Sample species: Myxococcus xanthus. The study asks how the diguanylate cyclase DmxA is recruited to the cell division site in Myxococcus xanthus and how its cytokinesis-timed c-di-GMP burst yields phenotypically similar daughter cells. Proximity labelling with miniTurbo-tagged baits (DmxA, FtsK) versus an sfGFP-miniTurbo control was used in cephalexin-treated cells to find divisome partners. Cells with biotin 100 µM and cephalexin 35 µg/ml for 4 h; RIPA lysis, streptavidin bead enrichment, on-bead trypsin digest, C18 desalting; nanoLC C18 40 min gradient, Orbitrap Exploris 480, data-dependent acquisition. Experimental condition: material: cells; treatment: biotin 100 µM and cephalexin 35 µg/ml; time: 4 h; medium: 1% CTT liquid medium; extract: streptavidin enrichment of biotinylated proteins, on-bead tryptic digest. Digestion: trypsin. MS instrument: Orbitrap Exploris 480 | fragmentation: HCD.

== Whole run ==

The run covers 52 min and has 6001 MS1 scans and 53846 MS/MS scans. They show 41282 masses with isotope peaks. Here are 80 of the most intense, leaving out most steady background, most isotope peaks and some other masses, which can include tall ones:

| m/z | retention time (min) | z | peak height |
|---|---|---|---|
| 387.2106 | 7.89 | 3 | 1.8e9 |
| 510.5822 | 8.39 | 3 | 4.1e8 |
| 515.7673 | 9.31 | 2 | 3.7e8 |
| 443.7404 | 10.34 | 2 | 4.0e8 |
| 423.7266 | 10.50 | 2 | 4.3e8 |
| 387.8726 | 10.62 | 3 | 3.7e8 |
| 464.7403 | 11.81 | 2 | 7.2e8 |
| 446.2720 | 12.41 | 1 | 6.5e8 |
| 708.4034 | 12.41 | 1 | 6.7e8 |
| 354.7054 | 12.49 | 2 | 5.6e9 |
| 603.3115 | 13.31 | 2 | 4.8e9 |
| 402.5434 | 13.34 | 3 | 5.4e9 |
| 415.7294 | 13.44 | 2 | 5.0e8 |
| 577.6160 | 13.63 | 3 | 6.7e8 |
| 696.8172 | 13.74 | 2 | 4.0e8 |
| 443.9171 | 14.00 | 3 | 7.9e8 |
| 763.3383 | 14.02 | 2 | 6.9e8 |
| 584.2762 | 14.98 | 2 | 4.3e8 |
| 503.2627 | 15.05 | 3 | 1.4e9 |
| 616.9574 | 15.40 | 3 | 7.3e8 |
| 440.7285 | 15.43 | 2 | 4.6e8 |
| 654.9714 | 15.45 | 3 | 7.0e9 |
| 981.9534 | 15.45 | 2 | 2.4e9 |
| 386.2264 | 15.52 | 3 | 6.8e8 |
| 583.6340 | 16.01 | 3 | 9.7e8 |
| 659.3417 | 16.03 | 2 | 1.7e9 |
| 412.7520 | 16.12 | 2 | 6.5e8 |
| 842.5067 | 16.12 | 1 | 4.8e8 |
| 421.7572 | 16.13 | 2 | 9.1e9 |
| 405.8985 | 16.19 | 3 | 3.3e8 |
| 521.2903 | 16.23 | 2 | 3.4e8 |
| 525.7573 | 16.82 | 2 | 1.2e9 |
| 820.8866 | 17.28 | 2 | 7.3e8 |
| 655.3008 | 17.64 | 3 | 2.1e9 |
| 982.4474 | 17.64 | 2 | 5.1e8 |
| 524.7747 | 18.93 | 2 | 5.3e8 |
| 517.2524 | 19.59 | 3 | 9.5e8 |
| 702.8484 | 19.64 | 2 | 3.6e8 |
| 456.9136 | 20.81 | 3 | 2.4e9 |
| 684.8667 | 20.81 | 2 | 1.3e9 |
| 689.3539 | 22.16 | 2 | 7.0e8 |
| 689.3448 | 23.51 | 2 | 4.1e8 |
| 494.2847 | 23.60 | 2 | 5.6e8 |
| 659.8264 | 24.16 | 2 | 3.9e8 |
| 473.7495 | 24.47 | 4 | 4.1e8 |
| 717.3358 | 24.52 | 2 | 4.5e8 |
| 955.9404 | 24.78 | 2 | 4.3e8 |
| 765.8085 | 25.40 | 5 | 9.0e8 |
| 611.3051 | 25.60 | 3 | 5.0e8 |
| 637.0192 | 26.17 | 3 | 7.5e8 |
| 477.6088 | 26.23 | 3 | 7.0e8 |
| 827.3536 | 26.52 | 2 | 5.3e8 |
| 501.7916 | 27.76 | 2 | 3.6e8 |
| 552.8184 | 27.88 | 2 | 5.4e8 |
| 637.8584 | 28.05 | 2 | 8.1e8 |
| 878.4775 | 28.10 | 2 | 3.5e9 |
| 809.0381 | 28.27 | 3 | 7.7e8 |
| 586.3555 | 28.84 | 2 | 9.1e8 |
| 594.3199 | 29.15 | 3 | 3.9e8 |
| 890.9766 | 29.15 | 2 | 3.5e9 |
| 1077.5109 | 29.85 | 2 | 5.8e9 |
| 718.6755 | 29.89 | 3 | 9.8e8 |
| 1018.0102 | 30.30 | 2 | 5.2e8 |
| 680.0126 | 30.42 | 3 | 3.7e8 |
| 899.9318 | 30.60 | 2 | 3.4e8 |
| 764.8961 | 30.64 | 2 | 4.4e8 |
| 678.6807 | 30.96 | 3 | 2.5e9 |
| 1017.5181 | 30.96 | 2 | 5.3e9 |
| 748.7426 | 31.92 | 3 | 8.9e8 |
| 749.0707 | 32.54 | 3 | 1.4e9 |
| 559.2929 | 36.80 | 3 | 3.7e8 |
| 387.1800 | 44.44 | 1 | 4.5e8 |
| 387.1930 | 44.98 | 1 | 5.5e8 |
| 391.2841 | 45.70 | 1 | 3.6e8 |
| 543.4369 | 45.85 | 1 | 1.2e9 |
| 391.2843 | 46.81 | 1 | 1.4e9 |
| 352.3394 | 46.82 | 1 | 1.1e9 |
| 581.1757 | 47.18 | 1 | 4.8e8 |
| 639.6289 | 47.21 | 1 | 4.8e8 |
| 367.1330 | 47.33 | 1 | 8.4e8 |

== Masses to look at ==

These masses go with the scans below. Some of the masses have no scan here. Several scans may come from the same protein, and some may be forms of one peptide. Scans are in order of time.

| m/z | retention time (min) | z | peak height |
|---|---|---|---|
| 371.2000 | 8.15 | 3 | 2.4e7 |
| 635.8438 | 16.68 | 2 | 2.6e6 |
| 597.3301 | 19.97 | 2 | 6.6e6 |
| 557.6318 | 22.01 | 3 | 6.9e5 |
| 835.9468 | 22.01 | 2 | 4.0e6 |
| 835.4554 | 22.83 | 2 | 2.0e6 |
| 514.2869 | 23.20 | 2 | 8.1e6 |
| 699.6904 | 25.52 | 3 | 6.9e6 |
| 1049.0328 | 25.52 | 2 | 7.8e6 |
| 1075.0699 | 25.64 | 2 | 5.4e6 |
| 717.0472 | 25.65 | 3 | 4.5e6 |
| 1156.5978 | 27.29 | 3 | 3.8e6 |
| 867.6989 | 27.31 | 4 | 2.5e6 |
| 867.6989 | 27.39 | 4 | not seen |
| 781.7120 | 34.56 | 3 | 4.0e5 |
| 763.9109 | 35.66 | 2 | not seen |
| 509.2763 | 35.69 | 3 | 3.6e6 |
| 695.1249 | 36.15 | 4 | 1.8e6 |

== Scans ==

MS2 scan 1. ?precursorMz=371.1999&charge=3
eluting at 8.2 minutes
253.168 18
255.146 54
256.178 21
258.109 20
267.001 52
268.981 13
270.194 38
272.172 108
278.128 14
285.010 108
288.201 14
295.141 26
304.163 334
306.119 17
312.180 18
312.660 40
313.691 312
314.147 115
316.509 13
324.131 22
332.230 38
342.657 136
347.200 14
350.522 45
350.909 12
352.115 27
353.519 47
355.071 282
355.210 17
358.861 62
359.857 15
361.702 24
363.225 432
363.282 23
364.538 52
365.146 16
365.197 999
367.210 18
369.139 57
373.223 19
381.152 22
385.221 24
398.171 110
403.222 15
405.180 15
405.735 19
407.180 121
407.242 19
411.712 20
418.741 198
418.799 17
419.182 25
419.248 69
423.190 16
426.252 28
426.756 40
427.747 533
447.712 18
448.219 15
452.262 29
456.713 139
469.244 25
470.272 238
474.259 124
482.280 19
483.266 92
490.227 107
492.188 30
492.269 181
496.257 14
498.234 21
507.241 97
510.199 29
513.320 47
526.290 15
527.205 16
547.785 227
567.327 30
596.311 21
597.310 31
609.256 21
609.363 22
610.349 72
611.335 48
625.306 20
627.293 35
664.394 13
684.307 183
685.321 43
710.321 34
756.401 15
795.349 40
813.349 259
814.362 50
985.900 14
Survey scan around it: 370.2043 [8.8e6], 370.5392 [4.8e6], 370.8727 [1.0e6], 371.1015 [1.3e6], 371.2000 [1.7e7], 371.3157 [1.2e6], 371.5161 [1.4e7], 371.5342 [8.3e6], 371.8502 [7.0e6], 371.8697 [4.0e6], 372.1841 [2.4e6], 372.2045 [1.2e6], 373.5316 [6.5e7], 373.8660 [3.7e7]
Ions assigned:
- y2, 272.172
- y3, 373.223
- y4, 470.272
- y5(2+), 313.691
- y6(2+), 363.225
- y7(2+), 427.747
- y8(2+), 492.269
- b2, 258.109
- b8(2+), 469.244
- y2-NH3, 255.146
- y3-H2O, 355.210
- y4-H2O, 452.262
- y7-H2O(2+), 418.741
- y8-H2O(2+), 483.266
- b3-H2O, 369.139
- b5-H2O(2+), 312.660
- b7-H2O(2+), 411.712
- precursor-H2O(3+), 365.197
- int VR, 256.178
- int EVR-H2O, 367.210
- int EVR, 385.221
Candidate: QEEVRPTPR
Match confidence: 0.99
Protein: DUF2760 domain-containing protein (MXAN_5321, Q1D1K2)

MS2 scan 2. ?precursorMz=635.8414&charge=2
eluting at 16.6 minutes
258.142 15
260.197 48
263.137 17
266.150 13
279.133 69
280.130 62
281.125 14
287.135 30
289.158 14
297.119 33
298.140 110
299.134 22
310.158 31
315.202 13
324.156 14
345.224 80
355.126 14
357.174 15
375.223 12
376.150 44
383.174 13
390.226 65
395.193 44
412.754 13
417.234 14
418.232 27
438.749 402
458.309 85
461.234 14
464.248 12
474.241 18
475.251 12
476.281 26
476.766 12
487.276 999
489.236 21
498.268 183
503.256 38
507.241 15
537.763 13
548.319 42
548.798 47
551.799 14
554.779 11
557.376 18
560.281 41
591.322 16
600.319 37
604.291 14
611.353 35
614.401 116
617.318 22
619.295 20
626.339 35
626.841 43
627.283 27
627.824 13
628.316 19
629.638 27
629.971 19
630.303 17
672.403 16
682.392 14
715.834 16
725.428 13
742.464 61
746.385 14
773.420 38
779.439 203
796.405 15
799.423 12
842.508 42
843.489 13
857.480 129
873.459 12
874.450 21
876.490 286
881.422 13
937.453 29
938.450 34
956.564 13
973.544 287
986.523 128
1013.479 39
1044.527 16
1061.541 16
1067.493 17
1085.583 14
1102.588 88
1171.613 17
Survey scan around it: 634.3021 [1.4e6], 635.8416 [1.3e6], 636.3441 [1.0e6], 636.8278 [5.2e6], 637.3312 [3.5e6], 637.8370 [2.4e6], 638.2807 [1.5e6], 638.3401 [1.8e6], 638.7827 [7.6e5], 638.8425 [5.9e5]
Ions assigned:
- y4, 498.268
- y5, 611.353
- y6, 682.392
- y7, 779.439
- y7(2+), 390.226
- y8, 876.490
- y8(2+), 438.749
- y9, 973.544
- y9(2+), 487.276
- y10, 1102.588
- y10(2+), 551.799
- y11(2+), 600.319
- b3, 298.140
- b4, 395.193
- b8, 773.420
- y2-NH3, 287.135
- y11-H2O(2+), 591.322
- b3-H2O, 280.130
- b5-H2O, 474.241
- precursor-H2O(2+), 626.841
- int PPA, 266.150
- int PEP, 324.156
Candidate: APEPPPALPPER
Match confidence: 0.99
Protein: DUF2760 domain-containing protein (MXAN_5321, Q1D1K2)
Likely interfering peptide: TGQEDQGVIGLR, 2+, precursor 636.83. Ions: y3 345.224, y4 458.309, y5 557.376, y6 614.401, y8 857.480, y9 986.523, y11 1171.613

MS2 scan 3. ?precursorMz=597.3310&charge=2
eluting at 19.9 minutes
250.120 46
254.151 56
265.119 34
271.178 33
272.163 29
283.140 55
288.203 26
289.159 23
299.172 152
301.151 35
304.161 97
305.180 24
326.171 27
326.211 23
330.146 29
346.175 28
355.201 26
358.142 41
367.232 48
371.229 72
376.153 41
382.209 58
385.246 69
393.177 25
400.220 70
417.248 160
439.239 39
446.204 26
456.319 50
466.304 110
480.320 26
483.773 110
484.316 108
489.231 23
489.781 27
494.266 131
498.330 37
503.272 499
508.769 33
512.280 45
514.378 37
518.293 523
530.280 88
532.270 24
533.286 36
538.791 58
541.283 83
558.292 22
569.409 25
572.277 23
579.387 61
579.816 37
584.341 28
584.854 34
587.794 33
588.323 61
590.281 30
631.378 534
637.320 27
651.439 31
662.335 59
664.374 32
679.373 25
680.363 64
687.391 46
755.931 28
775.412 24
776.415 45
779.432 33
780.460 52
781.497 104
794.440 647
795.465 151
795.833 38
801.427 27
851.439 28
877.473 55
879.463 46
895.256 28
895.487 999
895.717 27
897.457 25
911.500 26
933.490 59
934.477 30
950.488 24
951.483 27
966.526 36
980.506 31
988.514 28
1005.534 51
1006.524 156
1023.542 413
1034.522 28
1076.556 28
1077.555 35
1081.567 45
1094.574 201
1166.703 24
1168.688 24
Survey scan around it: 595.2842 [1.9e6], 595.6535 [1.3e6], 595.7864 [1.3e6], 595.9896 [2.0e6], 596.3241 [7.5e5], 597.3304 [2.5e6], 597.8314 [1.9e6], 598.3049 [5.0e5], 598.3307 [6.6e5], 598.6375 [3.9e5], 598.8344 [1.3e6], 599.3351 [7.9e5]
Ions assigned:
- y2, 304.161
- y3, 417.248
- y4, 518.293
- y5, 631.378
- y6, 794.440
- y7, 895.487
- y8, 1023.542
- y8(2+), 512.280
- y9, 1094.574
- b3, 299.172
- b4, 400.220
- y7-H2O, 877.473
- y7-H2O(2+), 439.239
- y8-H2O, 1005.534
- y8-NH3, 1006.524
- y8-H2O(2+), 503.272
- y9-NH3, 1077.555
- y9-H2O(2+), 538.791
- b4-H2O, 382.209
- a3, 271.178
- precursor-H2O(2+), 588.323
- int TY, 265.119
- int AQT-H2O, 283.140
- int AQT, 301.151
- int QTY, 393.177
Candidate: VAQTYLTLER
Match confidence: 0.99
Protein: DUF2760 domain-containing protein (MXAN_5321, Q1D1K2)

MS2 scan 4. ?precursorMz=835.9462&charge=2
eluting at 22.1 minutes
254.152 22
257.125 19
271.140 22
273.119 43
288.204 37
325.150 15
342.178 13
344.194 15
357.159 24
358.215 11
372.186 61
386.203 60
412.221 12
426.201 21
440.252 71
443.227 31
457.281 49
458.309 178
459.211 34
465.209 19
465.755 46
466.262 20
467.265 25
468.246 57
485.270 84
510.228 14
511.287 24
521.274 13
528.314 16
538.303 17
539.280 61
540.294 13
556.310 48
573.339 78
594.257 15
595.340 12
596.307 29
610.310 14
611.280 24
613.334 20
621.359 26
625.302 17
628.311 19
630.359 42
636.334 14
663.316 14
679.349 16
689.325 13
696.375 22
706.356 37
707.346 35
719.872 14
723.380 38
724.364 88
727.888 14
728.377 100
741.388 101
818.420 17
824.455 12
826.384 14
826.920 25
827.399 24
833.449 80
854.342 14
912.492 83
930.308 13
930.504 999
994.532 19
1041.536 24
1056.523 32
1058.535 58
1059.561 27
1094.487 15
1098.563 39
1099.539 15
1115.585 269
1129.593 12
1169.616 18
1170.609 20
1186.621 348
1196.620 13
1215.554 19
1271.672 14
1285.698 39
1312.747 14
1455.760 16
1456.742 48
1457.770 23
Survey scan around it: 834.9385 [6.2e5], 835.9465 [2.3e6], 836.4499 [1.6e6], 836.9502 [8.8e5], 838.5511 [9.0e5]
Ions assigned:
- y2, 288.204
- y4, 458.309
- y5, 573.339
- y7, 833.449
- y8, 930.504
- y8(2+), 465.755
- y10, 1115.585
- y11, 1186.621
- y12, 1285.698
- y14, 1456.742
- b4, 386.203
- b5, 485.270
- b6, 556.310
- b7, 613.334
- b8, 741.388
- b11, 1098.563
- y9-NH3, 1041.536
- y9-NH3(2+), 521.274
- y11-NH3, 1169.616
- b3-H2O, 254.152
- b5-H2O, 467.265
- b5-NH3, 468.246
- b6-H2O, 538.303
- b6-NH3, 539.280
- b7-NH3, 596.307
- b8-H2O, 723.380
- b8-NH3, 724.364
- a5, 457.281
- a6, 528.314
- int AGQ, 257.125
- int GNV, 271.140
- int TGN, 273.119
- int GNVA, 342.178
- int TGNV, 372.186
Candidate: LTGNVAGQPPYN[Deamidated]GILR
Match confidence: 0.90
Protein: DUF2760 domain-containing protein (MXAN_5321, Q1D1K2)

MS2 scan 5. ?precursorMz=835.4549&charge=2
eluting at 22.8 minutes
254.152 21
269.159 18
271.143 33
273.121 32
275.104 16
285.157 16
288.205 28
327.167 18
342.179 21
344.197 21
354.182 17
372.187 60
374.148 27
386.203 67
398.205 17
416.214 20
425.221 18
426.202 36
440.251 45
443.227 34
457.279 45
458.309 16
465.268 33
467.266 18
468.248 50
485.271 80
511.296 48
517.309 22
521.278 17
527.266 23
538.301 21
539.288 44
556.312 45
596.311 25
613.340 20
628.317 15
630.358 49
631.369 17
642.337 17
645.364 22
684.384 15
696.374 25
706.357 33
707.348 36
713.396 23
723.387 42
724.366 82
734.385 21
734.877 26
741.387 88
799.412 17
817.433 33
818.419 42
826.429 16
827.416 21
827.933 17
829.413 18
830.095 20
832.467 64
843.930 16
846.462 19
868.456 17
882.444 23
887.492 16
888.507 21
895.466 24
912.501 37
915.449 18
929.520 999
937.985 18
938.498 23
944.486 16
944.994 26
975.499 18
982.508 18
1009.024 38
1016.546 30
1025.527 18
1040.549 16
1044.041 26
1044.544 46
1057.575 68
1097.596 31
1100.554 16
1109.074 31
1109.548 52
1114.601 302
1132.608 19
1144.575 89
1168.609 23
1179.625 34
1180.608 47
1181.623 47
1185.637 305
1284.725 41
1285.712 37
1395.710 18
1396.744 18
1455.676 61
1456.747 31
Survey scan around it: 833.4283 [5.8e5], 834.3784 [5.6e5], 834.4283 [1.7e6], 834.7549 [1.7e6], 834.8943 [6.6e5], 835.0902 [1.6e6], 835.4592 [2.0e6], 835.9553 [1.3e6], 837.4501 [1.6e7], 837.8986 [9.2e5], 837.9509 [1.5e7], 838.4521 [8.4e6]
Compared with scan 4, the neutral mass is about 0.98 Da lighter. The peaks in common include that scan's b4, b5, b6, b7, b8, y2 and y4. Moved by the same mass, divided by the ion's charge: that scan's y7 to 832.467, y8 to 929.520, y8(2+) to 465.268, y10 to 1114.601, y11 to 1185.637.
Ions assigned:
- y2, 288.205
- y4, 458.309
- y7, 832.467
- y8, 929.520
- y8(2+), 465.268
- y9, 1057.575
- y10, 1114.601
- y11, 1185.637
- y12, 1284.725
- b4, 386.203
- b5, 485.271
- b6, 556.312
- b7, 613.340
- b8, 741.387
- y8-NH3, 912.501
- y9-NH3, 1040.549
- y11-NH3, 1168.609
- b3-H2O, 254.152
- b5-H2O, 467.266
- b5-NH3, 468.248
- b6-H2O, 538.301
- b6-NH3, 539.288
- b7-NH3, 596.311
- b8-H2O, 723.387
- b8-NH3, 724.366
- a5, 457.279
- a8, 713.396
- int GNV, 271.143
- int TGN, 273.121
- int NVA, 285.157
- int GNVA, 342.179
- int TGNV, 372.187
Candidate: LTGNVAGQPPYNGILR
Match confidence: 0.99
Protein: DUF2760 domain-containing protein (MXAN_5321, Q1D1K2)
Likely interfering peptide: SKAEAESLYQSKYEELQITAGR, 3+, precursor 834.42. Ions: b4 416.214, y5 517.309, y6 645.364, y8 887.492

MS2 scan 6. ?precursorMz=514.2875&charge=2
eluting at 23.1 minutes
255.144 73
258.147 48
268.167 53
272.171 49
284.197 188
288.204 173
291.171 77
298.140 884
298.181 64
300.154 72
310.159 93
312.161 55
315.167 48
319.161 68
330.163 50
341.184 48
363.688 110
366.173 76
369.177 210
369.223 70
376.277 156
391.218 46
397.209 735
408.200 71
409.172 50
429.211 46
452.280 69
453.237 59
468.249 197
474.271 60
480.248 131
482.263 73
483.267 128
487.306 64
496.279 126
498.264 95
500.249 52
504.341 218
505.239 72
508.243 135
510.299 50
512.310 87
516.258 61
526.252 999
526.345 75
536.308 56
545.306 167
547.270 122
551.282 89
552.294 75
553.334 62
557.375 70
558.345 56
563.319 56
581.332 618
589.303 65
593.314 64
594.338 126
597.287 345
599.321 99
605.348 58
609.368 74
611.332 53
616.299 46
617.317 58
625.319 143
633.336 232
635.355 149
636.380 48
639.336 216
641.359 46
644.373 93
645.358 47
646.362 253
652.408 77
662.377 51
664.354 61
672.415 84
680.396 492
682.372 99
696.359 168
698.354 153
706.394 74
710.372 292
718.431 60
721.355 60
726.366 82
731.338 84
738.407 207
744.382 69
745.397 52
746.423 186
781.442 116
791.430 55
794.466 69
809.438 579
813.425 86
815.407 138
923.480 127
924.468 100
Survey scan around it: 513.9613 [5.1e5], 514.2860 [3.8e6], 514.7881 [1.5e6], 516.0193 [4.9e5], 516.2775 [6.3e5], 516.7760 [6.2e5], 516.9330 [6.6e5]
Ions assigned:
- y7, 744.382
- y8, 815.407
- b3, 284.197
- b5, 452.280
- b6, 581.332
- b7, 680.396
- b8, 809.438
- y3-H2O, 330.163
- y7-H2O, 726.366
- b6-H2O, 563.319
- b7-H2O, 662.377
- b8-H2O, 791.430
- a6, 553.334
- a8, 781.442
Candidate: VLAPAEVELS
Match confidence: 0.99
Protein: DUF2760 domain-containing protein (MXAN_5321, Q1D1K2)

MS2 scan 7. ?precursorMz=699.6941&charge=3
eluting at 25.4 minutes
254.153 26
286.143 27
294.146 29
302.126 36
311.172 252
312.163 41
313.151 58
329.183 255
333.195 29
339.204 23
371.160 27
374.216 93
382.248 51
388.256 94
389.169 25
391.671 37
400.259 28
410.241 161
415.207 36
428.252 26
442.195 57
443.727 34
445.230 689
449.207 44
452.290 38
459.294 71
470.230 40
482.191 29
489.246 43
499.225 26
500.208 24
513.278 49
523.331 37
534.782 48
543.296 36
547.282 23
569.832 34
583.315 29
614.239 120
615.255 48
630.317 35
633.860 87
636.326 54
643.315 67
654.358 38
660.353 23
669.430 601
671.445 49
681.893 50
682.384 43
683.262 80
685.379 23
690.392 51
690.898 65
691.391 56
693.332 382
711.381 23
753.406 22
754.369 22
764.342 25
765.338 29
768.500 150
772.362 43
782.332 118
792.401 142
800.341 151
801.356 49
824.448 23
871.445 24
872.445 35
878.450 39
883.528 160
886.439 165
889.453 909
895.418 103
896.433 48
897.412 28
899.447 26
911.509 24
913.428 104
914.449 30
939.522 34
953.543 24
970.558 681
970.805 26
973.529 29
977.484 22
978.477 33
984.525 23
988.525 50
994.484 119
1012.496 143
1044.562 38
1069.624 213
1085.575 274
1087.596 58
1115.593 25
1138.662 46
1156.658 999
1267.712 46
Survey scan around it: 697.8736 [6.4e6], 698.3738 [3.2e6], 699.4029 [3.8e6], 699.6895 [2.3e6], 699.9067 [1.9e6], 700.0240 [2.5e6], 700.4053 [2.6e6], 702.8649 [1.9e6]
Ions assigned:
- y3, 374.216
- y4, 489.246
- y6, 693.332
- y7, 792.401
- y8, 889.453
- y8(2+), 445.230
- y9, 988.525
- y10, 1085.575
- y10(2+), 543.296
- b9, 913.428
- b10, 1012.496
- y8-H2O, 871.445
- y10-NH3(2+), 534.782
- b9-H2O, 895.418
- b10-H2O, 994.484
- int PQS, 313.151
- int LPQ, 339.204
- int PQSE, 442.195
- int PQSEGD, 614.239
Candidate: VLPQSEGDSVPVPVGFDAQR
Match confidence: 0.99
Protein: DUF2760 domain-containing protein (MXAN_5321, Q1D1K2)
Likely interfering peptide: LQSVSDVPLAGLAK, 2+, precursor 699.40. Ions: b3 329.183, y4 388.256, b4 428.252, y5 459.294, y7 669.430, y8 768.500, y9 883.528, b9 939.522, y10 970.558, y11 1069.624, y12 1156.658

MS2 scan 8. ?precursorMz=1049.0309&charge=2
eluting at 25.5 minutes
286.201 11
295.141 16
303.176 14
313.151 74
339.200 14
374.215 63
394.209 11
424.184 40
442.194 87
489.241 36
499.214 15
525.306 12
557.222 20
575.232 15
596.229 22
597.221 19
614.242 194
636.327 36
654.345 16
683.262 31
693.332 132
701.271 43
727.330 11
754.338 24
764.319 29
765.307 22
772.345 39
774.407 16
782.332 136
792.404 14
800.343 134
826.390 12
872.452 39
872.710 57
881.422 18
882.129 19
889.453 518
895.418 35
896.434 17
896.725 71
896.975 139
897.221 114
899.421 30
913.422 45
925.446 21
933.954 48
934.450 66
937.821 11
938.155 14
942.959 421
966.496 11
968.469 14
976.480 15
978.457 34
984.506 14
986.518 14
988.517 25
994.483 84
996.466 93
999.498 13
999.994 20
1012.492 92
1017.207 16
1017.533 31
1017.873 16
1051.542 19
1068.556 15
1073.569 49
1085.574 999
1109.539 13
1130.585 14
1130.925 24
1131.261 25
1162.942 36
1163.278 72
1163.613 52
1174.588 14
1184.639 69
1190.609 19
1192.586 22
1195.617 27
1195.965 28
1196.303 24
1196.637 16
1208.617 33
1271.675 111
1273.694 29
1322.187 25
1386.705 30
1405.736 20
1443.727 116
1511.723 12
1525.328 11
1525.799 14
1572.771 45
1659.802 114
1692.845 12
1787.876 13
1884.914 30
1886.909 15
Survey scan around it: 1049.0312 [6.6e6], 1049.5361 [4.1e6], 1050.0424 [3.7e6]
The same neutral mass as scan 7, at another charge and at about the same time. Shared peaks include that scan's b10, y3, y4, y6, y7, y8, y9 and y10.
Ions assigned:
- y2, 303.176
- y3, 374.215
- y4, 489.241
- y6, 693.332
- y7, 792.404
- y8, 889.453
- y9, 988.517
- y10, 1085.574
- y11, 1184.639
- y12, 1271.675
- y13, 1386.705
- y14, 1443.727
- y15, 1572.771
- y16, 1659.802
- y17, 1787.876
- y18, 1884.914
- y18(2+), 942.959
- y19(2+), 999.498
- b5, 525.306
- b6, 654.345
- b8, 826.390
- b9, 913.422
- b10, 1012.492
- b11, 1109.539
- b12, 1208.617
- y10-NH3, 1068.556
- y18-H2O(2+), 933.954
- y18-NH3(2+), 934.450
- b6-H2O, 636.327
- b9-H2O, 895.418
- b10-H2O, 994.483
- b12-H2O, 1190.609
- a10, 984.506
- int PQS-H2O, 295.141
- int PQS, 313.151
- int LPQ, 339.200
- int PQSE, 442.194
- int PQSEG, 499.214
- int PQSEGD, 614.242
- y19(2+)+i, 999.994
Candidate: VLPQSEGDSVPVPVGFDAQR
Match confidence: 0.99
Protein: DUF2760 domain-containing protein (MXAN_5321, Q1D1K2)

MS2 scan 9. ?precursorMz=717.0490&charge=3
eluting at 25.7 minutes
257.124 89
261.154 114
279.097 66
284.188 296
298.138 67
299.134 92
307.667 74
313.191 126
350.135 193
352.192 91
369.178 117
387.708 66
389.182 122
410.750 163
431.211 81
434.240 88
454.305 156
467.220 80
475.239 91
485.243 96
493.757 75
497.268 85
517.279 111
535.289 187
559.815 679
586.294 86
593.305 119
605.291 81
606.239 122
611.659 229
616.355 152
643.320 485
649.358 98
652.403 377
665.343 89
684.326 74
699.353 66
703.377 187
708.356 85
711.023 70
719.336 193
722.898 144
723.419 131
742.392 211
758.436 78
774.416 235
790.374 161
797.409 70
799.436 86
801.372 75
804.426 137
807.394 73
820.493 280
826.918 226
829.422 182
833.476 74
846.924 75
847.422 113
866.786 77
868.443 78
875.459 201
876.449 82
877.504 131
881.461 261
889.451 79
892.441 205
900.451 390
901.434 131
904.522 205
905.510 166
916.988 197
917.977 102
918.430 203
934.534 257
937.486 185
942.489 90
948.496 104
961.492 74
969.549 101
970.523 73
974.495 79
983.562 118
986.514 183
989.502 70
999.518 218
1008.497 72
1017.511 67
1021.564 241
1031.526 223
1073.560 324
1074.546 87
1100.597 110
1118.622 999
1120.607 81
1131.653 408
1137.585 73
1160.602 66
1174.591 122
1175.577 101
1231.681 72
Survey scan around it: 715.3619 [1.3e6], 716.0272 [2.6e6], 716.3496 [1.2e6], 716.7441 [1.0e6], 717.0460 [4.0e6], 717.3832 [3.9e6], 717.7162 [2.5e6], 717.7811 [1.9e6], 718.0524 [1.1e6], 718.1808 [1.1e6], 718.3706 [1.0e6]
Ions assigned:
- y4, 454.305
- y6, 652.403
- y8, 820.493
- y8(2+), 410.750
- y10, 934.534
- y11, 1021.564
- y12, 1118.622
- y12(2+), 559.815
- y13(2+), 616.355
- b3, 350.135
- b7, 719.336
- b8, 790.374
- b9, 918.430
- b10, 1031.526
- int AGQ, 257.124
- int PSGG, 299.134
Candidate: AYDAGQLAQLPSGGPAPTPLPK
Match confidence: 0.99
Protein: DUF2760 domain-containing protein (MXAN_5321, Q1D1K2)

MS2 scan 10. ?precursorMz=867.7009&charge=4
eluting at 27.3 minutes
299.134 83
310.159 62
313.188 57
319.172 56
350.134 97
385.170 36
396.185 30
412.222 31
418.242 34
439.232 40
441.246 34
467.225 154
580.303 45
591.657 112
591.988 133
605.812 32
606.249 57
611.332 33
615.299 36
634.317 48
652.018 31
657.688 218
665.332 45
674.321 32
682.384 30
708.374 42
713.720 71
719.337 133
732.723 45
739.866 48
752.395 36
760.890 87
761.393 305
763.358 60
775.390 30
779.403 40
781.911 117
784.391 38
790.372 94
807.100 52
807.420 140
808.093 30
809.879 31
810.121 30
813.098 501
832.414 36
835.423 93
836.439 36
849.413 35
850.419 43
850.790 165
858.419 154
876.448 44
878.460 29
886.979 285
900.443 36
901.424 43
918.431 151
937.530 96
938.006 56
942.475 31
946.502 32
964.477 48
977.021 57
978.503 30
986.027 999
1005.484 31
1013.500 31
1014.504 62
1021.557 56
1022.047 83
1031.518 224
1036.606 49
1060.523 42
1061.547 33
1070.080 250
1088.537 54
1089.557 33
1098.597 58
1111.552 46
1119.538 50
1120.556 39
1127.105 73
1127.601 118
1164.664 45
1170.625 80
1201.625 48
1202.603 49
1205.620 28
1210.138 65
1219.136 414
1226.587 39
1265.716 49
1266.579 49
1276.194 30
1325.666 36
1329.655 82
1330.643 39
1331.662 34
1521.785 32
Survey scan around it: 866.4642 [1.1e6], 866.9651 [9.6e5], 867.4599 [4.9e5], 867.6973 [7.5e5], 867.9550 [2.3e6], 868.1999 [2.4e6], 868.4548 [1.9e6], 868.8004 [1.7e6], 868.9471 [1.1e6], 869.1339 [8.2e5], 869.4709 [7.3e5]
Ions assigned: no ion series assigned
Candidate: no peptide assigned

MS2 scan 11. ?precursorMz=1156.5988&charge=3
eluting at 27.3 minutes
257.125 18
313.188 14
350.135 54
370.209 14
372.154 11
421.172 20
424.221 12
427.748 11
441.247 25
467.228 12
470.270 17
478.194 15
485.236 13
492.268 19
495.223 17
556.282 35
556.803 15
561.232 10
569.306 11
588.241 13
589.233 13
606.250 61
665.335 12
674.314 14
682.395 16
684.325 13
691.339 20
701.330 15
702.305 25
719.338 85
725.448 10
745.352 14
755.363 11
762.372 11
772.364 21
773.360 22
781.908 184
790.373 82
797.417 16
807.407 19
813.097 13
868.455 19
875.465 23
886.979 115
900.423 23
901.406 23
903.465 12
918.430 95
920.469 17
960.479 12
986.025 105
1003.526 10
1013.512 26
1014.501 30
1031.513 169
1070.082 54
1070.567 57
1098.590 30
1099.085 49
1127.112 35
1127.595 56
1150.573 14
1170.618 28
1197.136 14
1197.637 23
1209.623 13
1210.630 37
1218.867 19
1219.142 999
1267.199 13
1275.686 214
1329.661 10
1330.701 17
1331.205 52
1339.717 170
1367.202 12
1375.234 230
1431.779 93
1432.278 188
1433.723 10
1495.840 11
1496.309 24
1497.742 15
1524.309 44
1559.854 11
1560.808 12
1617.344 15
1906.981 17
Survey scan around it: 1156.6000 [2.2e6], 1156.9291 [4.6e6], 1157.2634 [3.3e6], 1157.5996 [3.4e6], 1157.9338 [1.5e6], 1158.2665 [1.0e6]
Ions assigned:
- y4, 470.270
- y6, 725.448
- y7(2+), 427.748
- y8(2+), 492.268
- y11(2+), 781.908
- y13(2+), 886.979
- y15(2+), 986.025
- y17(2+), 1070.082
- y18(2+), 1098.590
- y19(2+), 1127.112
- y20(2+), 1170.618
- y21(2+), 1219.142
- y22(2+), 1275.686
- y23(2+), 1339.717
- y24(2+), 1375.234
- y25(2+), 1431.779
- y27(2+), 1524.309
- y28(2+), 1559.854
- y29(2+), 1617.344
- b3, 350.135
- b4, 421.172
- b5, 478.194
- b6, 606.250
- b7, 719.338
- b8, 790.373
- b9, 918.430
- b10, 1031.513
- b14, 1329.661
- b16, 1497.742
- y21-NH3(2+), 1210.630
- y23-H2O(2+), 1330.701
- y23-NH3(2+), 1331.205
- b6-H2O, 588.241
- b6-NH3, 589.233
- b7-H2O, 701.330
- b7-NH3, 702.305
- b8-H2O, 772.364
- b8-NH3, 773.360
- b9-H2O, 900.423
- b9-NH3, 901.406
- b10-H2O, 1013.512
- b10-NH3, 1014.501
- a7, 691.339
- a10, 1003.526
- precursor-H2O(3+), 1150.573
- int AGQ, 257.125
- int QLA, 313.188
- int AGQL, 370.209
- int DAGQ, 372.154
- int QLAQ, 441.247
- int PSGGPA, 467.228
- y18(2+)+i, 1099.085
- y25(2+)+i, 1432.278
Candidate: AYDAGQLAQLPSGGPAPTPLPK[Biotin]QEEVRPTPR
Match confidence: 0.50
Could also be: none of these (prob. 0.50)
Protein: DUF2760 domain-containing protein (MXAN_5321, Q1D1K2), if the peptide is right

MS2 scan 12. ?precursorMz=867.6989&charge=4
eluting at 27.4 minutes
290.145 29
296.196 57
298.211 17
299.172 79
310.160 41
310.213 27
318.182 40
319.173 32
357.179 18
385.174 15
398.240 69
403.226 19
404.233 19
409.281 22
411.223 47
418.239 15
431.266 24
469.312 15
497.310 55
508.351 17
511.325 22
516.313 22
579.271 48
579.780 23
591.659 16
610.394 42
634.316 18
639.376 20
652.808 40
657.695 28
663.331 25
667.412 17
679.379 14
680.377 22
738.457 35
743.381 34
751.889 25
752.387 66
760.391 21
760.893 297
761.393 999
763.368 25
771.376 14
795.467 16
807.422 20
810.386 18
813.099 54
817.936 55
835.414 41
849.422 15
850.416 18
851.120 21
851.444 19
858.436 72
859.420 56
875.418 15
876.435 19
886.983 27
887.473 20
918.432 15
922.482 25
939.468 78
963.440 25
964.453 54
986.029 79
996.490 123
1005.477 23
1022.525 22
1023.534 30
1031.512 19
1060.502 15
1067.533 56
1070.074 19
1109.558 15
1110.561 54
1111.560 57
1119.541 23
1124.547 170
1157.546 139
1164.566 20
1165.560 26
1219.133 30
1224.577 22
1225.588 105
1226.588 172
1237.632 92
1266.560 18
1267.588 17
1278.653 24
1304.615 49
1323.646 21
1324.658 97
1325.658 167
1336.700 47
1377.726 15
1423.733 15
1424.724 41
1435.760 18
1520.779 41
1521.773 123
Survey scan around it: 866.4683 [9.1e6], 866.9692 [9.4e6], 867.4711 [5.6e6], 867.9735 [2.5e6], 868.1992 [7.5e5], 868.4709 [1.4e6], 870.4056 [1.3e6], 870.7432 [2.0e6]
Ions assigned: no ion series assigned
Candidate: no reliable match

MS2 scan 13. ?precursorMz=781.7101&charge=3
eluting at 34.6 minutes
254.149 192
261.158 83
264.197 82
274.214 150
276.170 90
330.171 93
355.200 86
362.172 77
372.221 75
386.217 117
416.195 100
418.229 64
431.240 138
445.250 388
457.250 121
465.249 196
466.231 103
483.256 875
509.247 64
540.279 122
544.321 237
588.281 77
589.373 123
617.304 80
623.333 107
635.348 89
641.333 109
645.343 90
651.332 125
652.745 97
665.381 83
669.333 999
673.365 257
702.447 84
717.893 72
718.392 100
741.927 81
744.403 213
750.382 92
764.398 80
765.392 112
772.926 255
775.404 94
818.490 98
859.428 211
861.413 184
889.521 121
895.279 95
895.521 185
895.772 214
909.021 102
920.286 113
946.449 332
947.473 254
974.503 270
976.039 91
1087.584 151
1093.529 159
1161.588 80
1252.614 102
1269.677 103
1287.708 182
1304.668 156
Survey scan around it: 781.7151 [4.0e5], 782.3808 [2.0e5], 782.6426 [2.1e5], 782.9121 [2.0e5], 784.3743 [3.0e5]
Ions assigned:
- y5, 445.250
- y6, 544.321
- y7, 673.365
- y8, 744.403
- y9, 859.428
- y10, 946.449
- y11, 1093.529
- y17(2+), 861.413
- b3, 362.172
- b4, 509.247
- b6, 750.382
- y13-H2O(2+), 617.304
Candidate: FVDFLQENVSAFSDAEVGAAAR
Match confidence: 0.99
Protein: DUF2760 domain-containing protein (MXAN_5321, Q1D1K2)

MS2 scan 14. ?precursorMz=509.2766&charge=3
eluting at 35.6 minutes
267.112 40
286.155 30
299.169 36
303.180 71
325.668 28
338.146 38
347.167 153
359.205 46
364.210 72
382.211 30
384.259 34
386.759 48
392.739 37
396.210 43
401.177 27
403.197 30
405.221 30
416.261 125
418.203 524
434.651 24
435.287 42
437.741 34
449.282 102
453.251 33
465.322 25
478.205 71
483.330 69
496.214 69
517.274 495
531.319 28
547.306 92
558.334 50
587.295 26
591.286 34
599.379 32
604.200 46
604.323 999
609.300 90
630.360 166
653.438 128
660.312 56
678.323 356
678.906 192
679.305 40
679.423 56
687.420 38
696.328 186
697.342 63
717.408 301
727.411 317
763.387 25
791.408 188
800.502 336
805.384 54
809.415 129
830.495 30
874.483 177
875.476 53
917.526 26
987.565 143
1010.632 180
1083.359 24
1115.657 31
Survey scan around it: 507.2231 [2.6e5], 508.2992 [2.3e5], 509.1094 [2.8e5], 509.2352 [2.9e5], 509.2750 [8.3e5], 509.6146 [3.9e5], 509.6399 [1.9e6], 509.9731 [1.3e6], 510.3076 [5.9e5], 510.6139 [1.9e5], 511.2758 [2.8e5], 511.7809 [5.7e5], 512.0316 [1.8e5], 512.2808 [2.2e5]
Ions assigned:
- y2, 303.180
- y3, 416.261
- y4, 547.306
- y5, 604.323
- y6, 717.408
- y6(2+), 359.205
- y7, 830.495
- y8, 917.526
- y12(2+), 630.360
- b2, 267.112
- b3, 338.146
- b5, 496.214
- b6, 609.300
- b7, 696.328
- b8, 809.415
- y2-NH3, 286.155
- y5-NH3, 587.295
- b5-H2O, 478.205
- b6-H2O, 591.286
- b7-H2O, 678.323
- b8-H2O, 791.408
- b8-H2O(2+), 396.210
Candidate: EHASALSLLGMLQR
Match confidence: 0.99
Protein: DUF2760 domain-containing protein (MXAN_5321, Q1D1K2)
Likely interfering peptide: GLGALKIFPLVAGDR, 3+, precursor 509.64. Ions: y3 347.167, y4 418.203, y5 517.274, b7 653.438, y7 727.411, b8 800.502, y8 874.483, y9 987.565, y10 1115.657

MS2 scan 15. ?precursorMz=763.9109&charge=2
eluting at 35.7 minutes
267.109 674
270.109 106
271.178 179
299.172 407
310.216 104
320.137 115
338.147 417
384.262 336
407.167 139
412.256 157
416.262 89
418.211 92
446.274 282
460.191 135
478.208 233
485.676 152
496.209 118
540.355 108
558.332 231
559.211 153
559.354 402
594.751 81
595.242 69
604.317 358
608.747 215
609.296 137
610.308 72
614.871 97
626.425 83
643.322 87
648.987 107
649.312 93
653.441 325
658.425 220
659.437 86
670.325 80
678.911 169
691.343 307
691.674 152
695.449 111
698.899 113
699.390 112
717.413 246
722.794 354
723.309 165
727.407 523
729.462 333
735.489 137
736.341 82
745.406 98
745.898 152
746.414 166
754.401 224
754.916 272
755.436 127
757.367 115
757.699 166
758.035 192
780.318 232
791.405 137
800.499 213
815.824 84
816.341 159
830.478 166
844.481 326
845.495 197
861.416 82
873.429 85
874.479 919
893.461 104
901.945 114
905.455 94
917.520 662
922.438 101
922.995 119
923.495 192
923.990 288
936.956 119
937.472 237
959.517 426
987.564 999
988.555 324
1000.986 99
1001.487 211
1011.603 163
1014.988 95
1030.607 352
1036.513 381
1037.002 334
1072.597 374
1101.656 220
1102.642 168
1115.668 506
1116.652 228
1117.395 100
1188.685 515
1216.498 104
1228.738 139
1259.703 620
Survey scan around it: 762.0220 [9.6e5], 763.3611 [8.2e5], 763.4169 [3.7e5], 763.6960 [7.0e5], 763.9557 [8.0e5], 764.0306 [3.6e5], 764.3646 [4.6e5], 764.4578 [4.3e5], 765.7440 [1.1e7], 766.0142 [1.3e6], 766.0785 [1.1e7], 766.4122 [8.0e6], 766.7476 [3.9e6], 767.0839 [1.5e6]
Ions assigned:
- y3, 416.262
- y5, 604.317
- y6, 717.413
- y7, 830.478
- y8, 917.520
- y9, 1030.607
- y10, 1101.656
- y11, 1188.685
- y12, 1259.703
- y13(2+), 698.899
- b2, 267.109
- b3, 338.147
- b5, 496.209
- b6, 609.296
- b3-H2O, 320.137
- b4-H2O, 407.167
- b5-H2O, 478.208
- b8-H2O, 791.405
- precursor-H2O(2+), 754.401
Candidate: EHASALSLLGMLQR selected as M+1
Match confidence: 0.99
Protein: DUF2760 domain-containing protein (MXAN_5321, Q1D1K2)

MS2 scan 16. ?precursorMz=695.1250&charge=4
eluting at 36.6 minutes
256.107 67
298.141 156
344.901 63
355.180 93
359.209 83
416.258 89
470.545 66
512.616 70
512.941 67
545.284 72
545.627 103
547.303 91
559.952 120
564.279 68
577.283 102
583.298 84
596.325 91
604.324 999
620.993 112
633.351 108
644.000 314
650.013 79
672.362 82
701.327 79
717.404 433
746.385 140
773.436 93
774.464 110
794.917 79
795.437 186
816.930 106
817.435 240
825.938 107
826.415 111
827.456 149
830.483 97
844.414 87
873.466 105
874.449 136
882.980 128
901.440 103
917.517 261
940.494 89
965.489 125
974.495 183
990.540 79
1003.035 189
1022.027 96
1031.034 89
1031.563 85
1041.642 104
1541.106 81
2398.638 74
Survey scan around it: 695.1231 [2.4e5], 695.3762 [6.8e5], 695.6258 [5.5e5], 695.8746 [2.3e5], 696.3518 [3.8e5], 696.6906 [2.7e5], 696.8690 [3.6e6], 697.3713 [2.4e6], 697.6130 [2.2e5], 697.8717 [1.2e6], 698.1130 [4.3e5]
Against scan 14, this peptide measures about 1251.66 Da heavier. The peaks in common include that scan's y3, y4, y5, y6, y6(2+), y7 and y8.
Ions assigned:
- y3, 416.258
- y4, 547.303
- y5, 604.324
- y6, 717.404
- y6(2+), 359.209
- y7, 830.483
- y8, 917.517
- y18(2+), 1003.035
- y23(3+), 827.456
- b3, 298.141
- b17(2+), 874.449
- b17(3+), 583.298
- b18(3+), 620.993
- b19(2+), 974.495
- b19(3+), 650.013
- b20(2+), 1031.034
- b19-H2O(2+), 965.489
- b20-H2O(2+), 1022.027
Candidate: APEPPPALPPEREHASALSLLGMLQR
Match confidence: 0.90
Protein: DUF2760 domain-containing protein (MXAN_5321, Q1D1K2)

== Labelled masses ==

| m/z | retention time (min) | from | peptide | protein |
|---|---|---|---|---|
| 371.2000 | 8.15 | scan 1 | QEEVRPTPR | DUF2760 domain-containing protein (Q1D1K2) |
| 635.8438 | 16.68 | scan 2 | APEPPPALPPER | DUF2760 domain-containing protein (Q1D1K2) |
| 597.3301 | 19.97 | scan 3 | VAQTYLTLER | DUF2760 domain-containing protein (Q1D1K2) |
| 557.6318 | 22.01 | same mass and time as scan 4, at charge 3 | LTGNVAGQPPYN[Deamidated]GILR | DUF2760 domain-containing protein (Q1D1K2) |
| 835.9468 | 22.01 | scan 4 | LTGNVAGQPPYN[Deamidated]GILR | DUF2760 domain-containing protein (Q1D1K2) |
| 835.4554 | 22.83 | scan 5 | LTGNVAGQPPYNGILR | DUF2760 domain-containing protein (Q1D1K2) |
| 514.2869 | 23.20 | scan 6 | VLAPAEVELS | DUF2760 domain-containing protein (Q1D1K2) |
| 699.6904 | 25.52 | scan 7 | VLPQSEGDSVPVPVGFDAQR | DUF2760 domain-containing protein (Q1D1K2) |
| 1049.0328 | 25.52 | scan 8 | VLPQSEGDSVPVPVGFDAQR | DUF2760 domain-containing protein (Q1D1K2) |
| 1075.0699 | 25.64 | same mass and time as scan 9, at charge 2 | AYDAGQLAQLPSGGPAPTPLPK | DUF2760 domain-containing protein (Q1D1K2) |
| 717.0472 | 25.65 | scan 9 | AYDAGQLAQLPSGGPAPTPLPK | DUF2760 domain-containing protein (Q1D1K2) |
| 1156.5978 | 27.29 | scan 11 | AYDAGQLAQLPSGGPAPTPLPK[Biotin]QEEVRPTPR (only a guess) | DUF2760 domain-containing protein (Q1D1K2), if the peptide is right |
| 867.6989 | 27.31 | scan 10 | no label | - |
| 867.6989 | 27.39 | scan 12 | no label | - |
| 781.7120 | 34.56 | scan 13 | FVDFLQENVSAFSDAEVGAAAR | DUF2760 domain-containing protein (Q1D1K2) |
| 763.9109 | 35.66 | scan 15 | EHASALSLLGMLQR selected as M+1 | DUF2760 domain-containing protein (Q1D1K2) |
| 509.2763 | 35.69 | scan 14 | EHASALSLLGMLQR | DUF2760 domain-containing protein (Q1D1K2) |
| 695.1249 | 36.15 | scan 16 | APEPPPALPPEREHASALSLLGMLQR | DUF2760 domain-containing protein (Q1D1K2) |

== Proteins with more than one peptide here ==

- Scans 1, 2, 3, 4, 5, 6, 7, 8, 9, 13, 14, 15 and 16: 10 peptides of DUF2760 domain-containing protein (MXAN_5321, Q1D1K2). These scans cover residues 40-96, 100-121, 130-159, 162-177 and 199-208 of its 208 residues. Scan 11 may belong here too.